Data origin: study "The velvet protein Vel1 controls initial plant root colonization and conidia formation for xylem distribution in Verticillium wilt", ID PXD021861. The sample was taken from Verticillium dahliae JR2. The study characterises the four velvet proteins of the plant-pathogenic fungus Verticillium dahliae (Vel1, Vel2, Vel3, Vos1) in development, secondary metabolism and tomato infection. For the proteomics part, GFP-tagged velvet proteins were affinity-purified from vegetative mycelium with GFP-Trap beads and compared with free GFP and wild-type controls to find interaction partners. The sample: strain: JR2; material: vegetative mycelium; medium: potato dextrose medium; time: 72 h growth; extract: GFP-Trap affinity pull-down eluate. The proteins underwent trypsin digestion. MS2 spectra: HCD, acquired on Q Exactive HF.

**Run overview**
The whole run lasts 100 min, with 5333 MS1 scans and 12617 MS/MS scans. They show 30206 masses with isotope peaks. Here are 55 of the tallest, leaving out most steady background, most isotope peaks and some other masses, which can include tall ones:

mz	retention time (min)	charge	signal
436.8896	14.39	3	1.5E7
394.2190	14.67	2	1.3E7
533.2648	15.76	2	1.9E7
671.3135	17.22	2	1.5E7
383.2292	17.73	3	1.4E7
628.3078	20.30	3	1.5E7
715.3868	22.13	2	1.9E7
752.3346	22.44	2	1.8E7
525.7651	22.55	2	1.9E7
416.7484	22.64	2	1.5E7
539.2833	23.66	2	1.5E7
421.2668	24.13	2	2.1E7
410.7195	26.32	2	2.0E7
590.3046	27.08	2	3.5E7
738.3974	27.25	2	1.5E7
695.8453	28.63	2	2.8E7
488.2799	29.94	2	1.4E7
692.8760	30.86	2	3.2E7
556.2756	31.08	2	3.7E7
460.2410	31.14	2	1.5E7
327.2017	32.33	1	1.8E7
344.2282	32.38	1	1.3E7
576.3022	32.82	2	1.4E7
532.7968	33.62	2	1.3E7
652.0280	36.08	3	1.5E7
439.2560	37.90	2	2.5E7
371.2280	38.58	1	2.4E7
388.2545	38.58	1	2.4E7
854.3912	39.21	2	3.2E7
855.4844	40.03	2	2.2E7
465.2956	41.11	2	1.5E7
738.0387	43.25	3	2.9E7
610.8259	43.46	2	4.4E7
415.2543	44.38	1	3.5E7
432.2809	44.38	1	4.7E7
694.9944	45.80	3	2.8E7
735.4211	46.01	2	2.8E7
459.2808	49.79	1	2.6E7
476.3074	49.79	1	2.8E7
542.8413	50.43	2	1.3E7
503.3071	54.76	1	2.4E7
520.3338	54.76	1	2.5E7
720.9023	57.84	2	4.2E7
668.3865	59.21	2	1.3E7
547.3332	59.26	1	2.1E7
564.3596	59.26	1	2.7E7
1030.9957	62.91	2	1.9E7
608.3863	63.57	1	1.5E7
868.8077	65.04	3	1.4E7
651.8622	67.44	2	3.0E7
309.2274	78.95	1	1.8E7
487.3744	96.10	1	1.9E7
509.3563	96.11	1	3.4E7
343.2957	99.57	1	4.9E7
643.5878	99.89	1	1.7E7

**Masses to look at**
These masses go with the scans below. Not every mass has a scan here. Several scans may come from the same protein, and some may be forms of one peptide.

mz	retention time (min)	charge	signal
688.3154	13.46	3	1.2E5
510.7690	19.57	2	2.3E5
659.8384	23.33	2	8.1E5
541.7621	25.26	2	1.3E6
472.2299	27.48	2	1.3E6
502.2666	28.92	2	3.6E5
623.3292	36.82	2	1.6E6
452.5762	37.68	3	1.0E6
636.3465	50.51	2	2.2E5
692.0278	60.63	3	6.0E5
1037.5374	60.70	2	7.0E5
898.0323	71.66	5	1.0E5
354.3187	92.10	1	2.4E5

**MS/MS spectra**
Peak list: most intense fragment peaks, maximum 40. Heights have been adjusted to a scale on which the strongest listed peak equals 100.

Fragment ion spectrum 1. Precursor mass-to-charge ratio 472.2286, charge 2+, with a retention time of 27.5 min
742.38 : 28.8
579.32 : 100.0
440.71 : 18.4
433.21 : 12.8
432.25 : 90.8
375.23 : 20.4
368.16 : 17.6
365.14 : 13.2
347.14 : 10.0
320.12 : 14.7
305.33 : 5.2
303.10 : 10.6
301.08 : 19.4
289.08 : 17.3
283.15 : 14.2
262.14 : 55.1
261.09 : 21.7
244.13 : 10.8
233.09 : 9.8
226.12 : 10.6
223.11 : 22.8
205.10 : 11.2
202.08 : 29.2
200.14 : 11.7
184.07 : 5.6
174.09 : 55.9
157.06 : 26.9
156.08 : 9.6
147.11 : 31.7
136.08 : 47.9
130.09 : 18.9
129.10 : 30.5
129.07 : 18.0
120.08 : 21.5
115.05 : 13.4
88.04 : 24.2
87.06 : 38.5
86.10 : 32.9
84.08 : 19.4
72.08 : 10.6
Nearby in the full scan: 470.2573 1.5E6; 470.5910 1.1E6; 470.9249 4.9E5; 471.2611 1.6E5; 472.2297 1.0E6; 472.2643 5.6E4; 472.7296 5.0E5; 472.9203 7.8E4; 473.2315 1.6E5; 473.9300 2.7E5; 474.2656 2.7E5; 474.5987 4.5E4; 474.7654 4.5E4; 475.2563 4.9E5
Suggested sequence: NSYFGLDK
Estimated confidence: 99%
Peak identities: y1 147.11 | y2 262.14 | y3 375.23 | y4 432.25 | y5 579.32 | y6 742.38 | b2 202.08 | b3 365.14 | y1-H2O 129.10 | y1-NH3 130.09 | y2-H2O 244.13 | b2-H2O 184.07 | b3-H2O 347.14 | a1 87.06 | a2 174.09 | internal-FG 205.10 | internal-YFG 368.16 | internal-FGLD 433.21 | imm(K-NH3) 84.08 | imm(L/I) 86.10 | imm(D) 88.04 | imm(F) 120.08 | imm(Y) 136.08

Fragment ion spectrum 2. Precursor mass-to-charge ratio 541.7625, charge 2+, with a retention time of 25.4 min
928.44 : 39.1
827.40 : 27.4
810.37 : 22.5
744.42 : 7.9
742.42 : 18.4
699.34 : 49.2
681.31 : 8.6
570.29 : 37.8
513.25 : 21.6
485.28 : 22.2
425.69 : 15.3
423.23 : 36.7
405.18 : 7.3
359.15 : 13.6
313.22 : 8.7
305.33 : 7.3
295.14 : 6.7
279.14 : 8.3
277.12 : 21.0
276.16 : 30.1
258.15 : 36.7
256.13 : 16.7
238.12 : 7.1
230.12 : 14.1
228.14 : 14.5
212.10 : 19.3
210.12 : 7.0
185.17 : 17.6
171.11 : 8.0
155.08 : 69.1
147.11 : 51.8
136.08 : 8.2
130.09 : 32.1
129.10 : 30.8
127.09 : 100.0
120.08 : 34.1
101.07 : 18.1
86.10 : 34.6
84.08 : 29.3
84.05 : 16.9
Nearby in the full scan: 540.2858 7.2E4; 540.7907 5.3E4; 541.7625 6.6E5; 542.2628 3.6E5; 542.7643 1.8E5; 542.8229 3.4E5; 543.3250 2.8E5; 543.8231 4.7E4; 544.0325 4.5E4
Suggested sequence: GPTQEFFEK
Estimated confidence: 99%
Peak identities: y1 147.11 | y2 276.16 | y3 423.23 | y4 570.29 | y5 699.34 | y6 827.40 | y7 928.44 | y8++ 513.25 | b2 155.08 | b3 256.13 | y1-H2O 129.10 | y1-NH3 130.09 | y2-H2O 258.15 | y6-NH3 810.37 | b3-H2O 238.12 | a2 127.09 | a3 228.14 | internal-TQ-H2O 212.10 | internal-TQ 230.12 | internal-EF 277.12 | internal-FF 295.14 | internal-QEF 405.18 | imm(E-H2O) 84.05 | imm(K-NH3) 84.08 | imm(Q) 101.07 | imm(F) 120.08

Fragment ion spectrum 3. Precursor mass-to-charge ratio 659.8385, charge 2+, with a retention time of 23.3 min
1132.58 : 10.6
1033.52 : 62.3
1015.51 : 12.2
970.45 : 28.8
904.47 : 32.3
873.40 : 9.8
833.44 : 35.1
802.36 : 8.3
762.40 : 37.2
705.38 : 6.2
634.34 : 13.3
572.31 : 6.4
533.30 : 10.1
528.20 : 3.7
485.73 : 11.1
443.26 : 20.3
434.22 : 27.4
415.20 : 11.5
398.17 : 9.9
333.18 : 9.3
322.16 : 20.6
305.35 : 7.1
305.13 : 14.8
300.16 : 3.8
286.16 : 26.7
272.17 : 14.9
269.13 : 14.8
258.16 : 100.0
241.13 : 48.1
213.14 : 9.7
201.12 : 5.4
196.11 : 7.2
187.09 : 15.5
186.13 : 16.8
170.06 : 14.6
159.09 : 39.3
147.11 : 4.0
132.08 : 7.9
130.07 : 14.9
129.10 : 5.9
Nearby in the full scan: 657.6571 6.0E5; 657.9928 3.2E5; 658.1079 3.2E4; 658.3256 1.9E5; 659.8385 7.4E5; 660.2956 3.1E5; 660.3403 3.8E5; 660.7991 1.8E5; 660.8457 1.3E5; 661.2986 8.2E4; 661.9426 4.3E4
Suggested sequence: WVEAAGATVTGEK
Estimated confidence: 99%
Peak identities: y1 147.11 | y3 333.18 | y4 434.22 | y5 533.30 | y6 634.34 | y7 705.38 | y8 762.40 | y9 833.44 | y10 904.47 | y11 1033.52 | y12 1132.58 | b2 286.16 | b3 415.20 | y1-H2O 129.10 | y11-H2O 1015.51 | a2 258.16 | internal-TV 201.12 | internal-VEA 300.16 | imm(W) 159.09

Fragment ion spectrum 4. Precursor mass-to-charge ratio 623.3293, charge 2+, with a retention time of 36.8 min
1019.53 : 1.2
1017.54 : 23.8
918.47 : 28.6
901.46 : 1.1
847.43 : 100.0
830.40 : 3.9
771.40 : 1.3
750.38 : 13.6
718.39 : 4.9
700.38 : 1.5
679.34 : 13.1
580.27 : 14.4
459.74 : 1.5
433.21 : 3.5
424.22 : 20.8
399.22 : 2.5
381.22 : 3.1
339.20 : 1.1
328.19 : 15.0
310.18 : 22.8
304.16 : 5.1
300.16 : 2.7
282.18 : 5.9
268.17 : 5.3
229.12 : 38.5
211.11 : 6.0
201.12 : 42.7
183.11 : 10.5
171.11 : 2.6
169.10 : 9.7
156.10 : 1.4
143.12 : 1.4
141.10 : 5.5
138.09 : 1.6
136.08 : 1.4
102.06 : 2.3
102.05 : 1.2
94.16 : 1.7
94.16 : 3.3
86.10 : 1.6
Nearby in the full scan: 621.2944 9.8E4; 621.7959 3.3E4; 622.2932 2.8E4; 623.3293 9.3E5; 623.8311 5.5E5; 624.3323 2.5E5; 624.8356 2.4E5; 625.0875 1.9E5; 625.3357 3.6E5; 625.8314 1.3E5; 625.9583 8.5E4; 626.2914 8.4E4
Suggested sequence: EVVAPAVFERE
Estimated confidence: 99%
Peak identities: y2 304.16 | y3 433.21 | y4 580.27 | y5 679.34 | y6 750.38 | y7 847.43 | y7++ 424.22 | y8 918.47 | y8++ 459.74 | y9 1017.54 | b2 229.12 | b3 328.19 | b4 399.22 | y7-NH3 830.40 | b2-H2O 211.11 | b3-H2O 310.18 | b4-H2O 381.22 | a1 102.06 | a2 201.12 | internal-AP-CO 141.10 | internal-VA-CO 143.12 | internal-AP 169.10 | internal-VA 171.11 | internal-VAP 268.17 | internal-VAPA 339.20 | internal-PAVFER 700.38

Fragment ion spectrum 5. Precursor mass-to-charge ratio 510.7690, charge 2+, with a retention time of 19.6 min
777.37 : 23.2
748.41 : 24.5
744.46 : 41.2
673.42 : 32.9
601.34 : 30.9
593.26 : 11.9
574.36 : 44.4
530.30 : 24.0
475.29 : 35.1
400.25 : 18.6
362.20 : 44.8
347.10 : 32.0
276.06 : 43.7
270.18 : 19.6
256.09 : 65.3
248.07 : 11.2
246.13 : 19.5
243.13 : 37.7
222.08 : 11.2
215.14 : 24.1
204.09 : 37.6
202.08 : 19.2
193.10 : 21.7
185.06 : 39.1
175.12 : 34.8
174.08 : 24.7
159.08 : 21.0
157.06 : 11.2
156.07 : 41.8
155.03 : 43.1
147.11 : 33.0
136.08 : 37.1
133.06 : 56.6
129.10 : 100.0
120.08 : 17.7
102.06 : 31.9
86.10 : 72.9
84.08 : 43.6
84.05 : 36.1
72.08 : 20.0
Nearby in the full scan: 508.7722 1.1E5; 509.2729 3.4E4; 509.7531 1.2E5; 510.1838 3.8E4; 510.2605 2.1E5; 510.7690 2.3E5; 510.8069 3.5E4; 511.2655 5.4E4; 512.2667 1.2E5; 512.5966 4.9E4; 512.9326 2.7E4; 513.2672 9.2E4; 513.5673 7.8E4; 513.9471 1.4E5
Suggested sequence: DC[Carbamidomethyl]AVVLSQK via the M+1 peak
Estimated confidence: 99%
Peak identities: y1 147.11 | y3 362.20 | y4 475.29 | y5 574.36 | y6 673.42 | y7 744.46 | b2 276.06 | b3 347.10 | y1-H2O 129.10 | a2 248.07 | internal-AVV 270.18 | imm(V) 72.08 | imm(Q-NH3) 84.05 | imm(K-NH3) 84.08 | imm(L/I) 86.10

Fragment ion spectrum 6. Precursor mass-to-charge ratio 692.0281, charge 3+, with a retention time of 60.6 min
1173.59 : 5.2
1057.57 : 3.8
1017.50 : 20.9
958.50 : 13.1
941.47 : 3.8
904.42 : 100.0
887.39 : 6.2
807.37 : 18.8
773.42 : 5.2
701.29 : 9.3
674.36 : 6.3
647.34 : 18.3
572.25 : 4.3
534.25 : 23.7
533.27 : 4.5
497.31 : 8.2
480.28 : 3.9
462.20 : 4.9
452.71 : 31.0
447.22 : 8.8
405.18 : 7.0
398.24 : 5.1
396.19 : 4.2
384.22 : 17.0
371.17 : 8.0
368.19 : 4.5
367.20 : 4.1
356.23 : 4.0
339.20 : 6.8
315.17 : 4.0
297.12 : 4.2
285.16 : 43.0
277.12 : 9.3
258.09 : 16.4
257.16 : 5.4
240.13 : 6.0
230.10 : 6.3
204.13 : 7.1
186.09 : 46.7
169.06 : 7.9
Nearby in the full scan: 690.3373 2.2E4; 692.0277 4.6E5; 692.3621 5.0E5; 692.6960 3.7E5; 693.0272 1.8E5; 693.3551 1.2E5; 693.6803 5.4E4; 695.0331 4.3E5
Suggested sequence: ANVVIFEQGVLPC[Carbamidomethyl]ISNEGK
Estimated confidence: 99%
Peak identities: y2 204.13 | y4 447.22 | y5 534.25 | y6 647.34 | y7 807.37 | y8 904.42 | y8++ 452.71 | y9 1017.50 | y11 1173.59 | b2 186.09 | b3 285.16 | b4 384.22 | b5 497.31 | b7 773.42 | b9 958.50 | b10 1057.57 | y3-H2O 315.17 | y8-NH3 887.39 | b2-NH3 169.06 | b4-NH3 367.20 | b5-NH3 480.28 | b9-NH3 941.47 | a3 257.16 | a4 356.23 | internal-PC[Carbamidomethyl]-CO 230.10 | internal-PC[Carbamidomethyl] 258.09 | internal-FE 277.12 | internal-LPC[Carbamidomethyl] 371.17 | internal-QGVL 398.24 | internal-FEQ 405.18 | internal-FEQG 462.20 | internal-PC[Carbamidomethyl]ISN 572.25 | internal-PC[Carbamidomethyl]ISNE 701.29

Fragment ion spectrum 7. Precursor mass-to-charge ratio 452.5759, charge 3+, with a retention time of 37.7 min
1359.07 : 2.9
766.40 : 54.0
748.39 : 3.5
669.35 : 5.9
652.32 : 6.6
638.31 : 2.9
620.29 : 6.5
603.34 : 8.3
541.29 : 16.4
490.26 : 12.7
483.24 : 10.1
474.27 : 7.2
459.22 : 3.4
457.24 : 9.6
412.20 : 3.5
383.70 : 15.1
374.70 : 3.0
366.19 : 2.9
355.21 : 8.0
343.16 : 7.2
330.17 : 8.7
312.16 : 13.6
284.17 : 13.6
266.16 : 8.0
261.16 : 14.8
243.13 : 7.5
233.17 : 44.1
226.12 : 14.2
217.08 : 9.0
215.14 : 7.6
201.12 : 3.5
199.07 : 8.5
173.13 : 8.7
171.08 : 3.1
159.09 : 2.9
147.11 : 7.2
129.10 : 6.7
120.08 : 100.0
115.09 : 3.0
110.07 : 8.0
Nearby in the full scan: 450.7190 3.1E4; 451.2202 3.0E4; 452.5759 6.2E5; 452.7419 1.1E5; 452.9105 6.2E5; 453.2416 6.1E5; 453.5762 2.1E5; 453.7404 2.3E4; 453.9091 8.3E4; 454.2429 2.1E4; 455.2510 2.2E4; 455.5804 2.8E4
Suggested sequence: FLESIPQWAHK
Estimated confidence: 99%
Peak identities: y1 147.11 | y2 284.17 | y3 355.21 | y4 541.29 | y5 669.35 | y6 766.40 | y6++ 383.70 | b2 261.16 | y1-H2O 129.10 | y2-H2O 266.16 | y5-NH3 652.32 | b4-H2O 459.22 | a2 233.17 | internal-SI-CO 173.13 | internal-ES-H2O 199.07 | internal-SI 201.12 | internal-LE-CO 215.14 | internal-ES 217.08 | internal-PQ 226.12 | internal-LE 243.13 | internal-LES-H2O 312.16 | internal-LES 330.17 | internal-PQW 412.20 | internal-PQWA 483.24 | internal-PQWAH 620.29 | imm(H) 110.07 | imm(F) 120.08 | imm(W) 159.09

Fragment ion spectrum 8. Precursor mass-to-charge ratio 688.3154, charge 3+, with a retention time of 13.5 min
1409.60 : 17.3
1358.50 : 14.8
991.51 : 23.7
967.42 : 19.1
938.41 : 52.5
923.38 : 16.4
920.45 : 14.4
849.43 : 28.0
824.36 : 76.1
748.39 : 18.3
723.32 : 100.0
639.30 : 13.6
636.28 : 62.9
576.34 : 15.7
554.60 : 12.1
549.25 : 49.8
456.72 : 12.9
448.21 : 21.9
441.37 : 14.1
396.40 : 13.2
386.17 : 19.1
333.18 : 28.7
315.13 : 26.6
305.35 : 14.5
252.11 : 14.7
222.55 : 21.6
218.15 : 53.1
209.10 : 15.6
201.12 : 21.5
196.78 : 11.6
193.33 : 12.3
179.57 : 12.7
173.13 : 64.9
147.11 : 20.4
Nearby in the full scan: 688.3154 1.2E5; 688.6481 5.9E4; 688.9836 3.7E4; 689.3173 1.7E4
Suggested sequence: LSSSAAHNTQQNTSSTDDAK
Estimated confidence: 99%
Peak identities: y1 147.11 | y2 218.15 | y3 333.18 | y4 448.21 | y5 549.25 | y6 636.28 | y7 723.32 | y8 824.36 | y9 938.41 | y13 1409.60 | b2 201.12 | b18++ 923.38 | a2 173.13 | internal-AH 209.10

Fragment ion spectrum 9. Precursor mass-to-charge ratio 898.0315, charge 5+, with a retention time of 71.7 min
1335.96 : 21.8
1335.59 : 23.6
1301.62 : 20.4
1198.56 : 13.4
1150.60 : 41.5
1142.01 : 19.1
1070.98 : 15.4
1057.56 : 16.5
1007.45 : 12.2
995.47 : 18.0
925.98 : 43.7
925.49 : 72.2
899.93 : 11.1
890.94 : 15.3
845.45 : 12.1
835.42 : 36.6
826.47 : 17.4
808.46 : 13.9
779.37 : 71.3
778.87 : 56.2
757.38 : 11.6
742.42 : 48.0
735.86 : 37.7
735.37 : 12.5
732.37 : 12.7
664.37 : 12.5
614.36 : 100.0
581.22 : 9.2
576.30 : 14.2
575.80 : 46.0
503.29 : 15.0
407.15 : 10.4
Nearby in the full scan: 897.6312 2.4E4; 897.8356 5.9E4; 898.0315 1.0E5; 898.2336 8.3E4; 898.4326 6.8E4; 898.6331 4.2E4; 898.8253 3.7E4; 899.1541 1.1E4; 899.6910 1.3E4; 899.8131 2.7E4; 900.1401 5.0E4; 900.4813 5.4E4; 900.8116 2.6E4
Suggested sequence: AEQDHVFTFYDSLSKDEQAALYQQLSGFDPAHINDITNR via the M+2 peak
Estimated confidence: 80%
Other contenders: AEQDHVFTFYDSLSKDEQAALYQQ[Deamidated]LSGFDPAHINDITNR via the M+1 peak, 5%
Peak identities for the leading candidate: y4 503.29 | y6 732.37 | y7 845.45 | y10 1150.60 | y10++ 575.80 | y13++ 735.37 | y14++ 778.87 | y15++ 835.42 | b5 581.22 | b18++ 1070.98 | b20++ 1142.01 | b21++ 1198.56 | y16-NH3++ 890.94 | b11-H2O 1335.59 | y14++ iso1 779.37

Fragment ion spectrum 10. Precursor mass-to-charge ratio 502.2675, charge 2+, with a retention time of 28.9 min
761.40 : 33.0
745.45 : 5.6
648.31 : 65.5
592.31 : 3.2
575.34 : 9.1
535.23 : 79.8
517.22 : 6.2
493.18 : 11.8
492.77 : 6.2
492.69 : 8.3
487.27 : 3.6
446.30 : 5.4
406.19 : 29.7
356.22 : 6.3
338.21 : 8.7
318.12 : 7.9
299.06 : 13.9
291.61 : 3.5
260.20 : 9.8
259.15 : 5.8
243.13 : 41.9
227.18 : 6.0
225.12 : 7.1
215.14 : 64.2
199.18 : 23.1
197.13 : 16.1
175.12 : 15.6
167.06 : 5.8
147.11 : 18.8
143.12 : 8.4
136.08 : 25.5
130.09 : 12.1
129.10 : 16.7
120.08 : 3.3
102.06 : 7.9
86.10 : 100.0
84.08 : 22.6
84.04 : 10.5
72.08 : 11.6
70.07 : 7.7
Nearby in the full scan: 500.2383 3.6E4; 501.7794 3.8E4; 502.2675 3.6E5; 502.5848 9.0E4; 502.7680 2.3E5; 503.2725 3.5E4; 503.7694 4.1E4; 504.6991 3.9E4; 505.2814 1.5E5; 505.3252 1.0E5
Suggested sequence: ELLIEAC[Carbamidomethyl]R
Estimated confidence: 99%
Peak identities: y1 175.12 | y3 406.19 | y4 535.23 | y5 648.31 | y6 761.40 | b2 243.13 | b3 356.22 | y2-NH3 318.12 | y4-H2O 517.22 | b2-H2O 225.12 | b3-H2O 338.21 | a1 102.06 | a2 215.14 | internal-LL-CO 199.18 | internal-LL 227.18 | imm(E-H2O) 84.04 | imm(L/I) 86.10

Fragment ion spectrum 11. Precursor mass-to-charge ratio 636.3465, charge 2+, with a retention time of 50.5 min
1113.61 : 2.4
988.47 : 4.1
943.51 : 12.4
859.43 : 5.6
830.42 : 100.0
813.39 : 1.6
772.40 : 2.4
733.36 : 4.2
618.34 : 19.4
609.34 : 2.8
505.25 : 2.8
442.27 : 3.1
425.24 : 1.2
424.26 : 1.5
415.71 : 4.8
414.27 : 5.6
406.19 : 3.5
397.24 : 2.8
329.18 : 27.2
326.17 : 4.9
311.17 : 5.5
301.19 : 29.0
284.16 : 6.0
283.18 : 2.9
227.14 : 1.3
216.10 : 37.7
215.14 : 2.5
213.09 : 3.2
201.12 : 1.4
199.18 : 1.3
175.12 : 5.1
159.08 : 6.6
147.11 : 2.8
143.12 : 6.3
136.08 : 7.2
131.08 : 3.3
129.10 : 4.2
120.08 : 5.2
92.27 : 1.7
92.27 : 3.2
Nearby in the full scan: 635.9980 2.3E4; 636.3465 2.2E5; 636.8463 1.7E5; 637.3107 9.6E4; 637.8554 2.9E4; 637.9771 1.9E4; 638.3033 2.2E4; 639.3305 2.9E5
Suggested sequence: SAGLIPDLVAC[Carbamidomethyl]R
Estimated confidence: 99%
Peak identities: y1 175.12 | y3 406.19 | y4 505.25 | y5 618.34 | y6 733.36 | y7 830.42 | y7++ 415.71 | y8 943.51 | y10 1113.61 | b2 159.08 | b3 216.10 | b4 329.18 | b5 442.27 | y7-NH3 813.39 | b4-H2O 311.17 | b5-H2O 424.26 | a2 131.08 | a4 301.19 | a5 414.27 | internal-PD 213.09 | internal-IPD 326.17 | internal-PDLV 425.24

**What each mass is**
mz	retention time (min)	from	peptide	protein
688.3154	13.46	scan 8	LSSSAAHNTQQNTSSTDDAK	Uncharacterized protein (A0AA44WLD0)
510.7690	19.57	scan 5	DC[Carbamidomethyl]AVVLSQK via the M+1 peak	Proteasome alpha-type subunits domain-containing protein (A0A2J8BY29)
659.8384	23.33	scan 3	WVEAAGATVTGEK	UDP-N-acetylglucosamine diphosphorylase (A0A2J8F5S4)
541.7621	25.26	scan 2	GPTQEFFEK	UDP-N-acetylglucosamine diphosphorylase (A0A2J8F5S4)
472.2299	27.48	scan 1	NSYFGLDK	UDP-N-acetylglucosamine diphosphorylase (A0A2J8F5S4)
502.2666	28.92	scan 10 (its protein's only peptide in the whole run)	ELLIEAC[Carbamidomethyl]R	Uncharacterized protein (A0A2J8EBQ9) (rests on one peptide)
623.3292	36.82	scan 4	EVVAPAVFERE	UDP-N-acetylglucosamine diphosphorylase (A0A2J8F5S4)
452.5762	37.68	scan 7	FLESIPQWAHK	UDP-N-acetylglucosamine diphosphorylase (A0A2J8F5S4)
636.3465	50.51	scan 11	SAGLIPDLVAC[Carbamidomethyl]R	CTP synthase (A0A2J8DRB2)
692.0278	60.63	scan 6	ANVVIFEQGVLPC[Carbamidomethyl]ISNEGK	UDP-N-acetylglucosamine diphosphorylase (A0A2J8F5S4)
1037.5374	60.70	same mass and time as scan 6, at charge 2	ANVVIFEQGVLPC[Carbamidomethyl]ISNEGK	UDP-N-acetylglucosamine diphosphorylase (A0A2J8F5S4)
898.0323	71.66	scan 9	AEQDHVFTFYDSLSKDEQAALYQQLSGFDPAHINDITNR via the M+2 peak (uncertain)	UDP-N-acetylglucosamine diphosphorylase (A0A2J8F5S4)
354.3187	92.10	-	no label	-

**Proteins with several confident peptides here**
- Scans 1, 2, 3, 4, 6, 7 and 9: 7 peptides of UDP-N-acetylglucosamine diphosphorylase (BJF96_g807, A0A2J8F5S4). These scans cover residues 35-73, 198-233, 365-375, 461-473 and 498-508 of its 508 residues.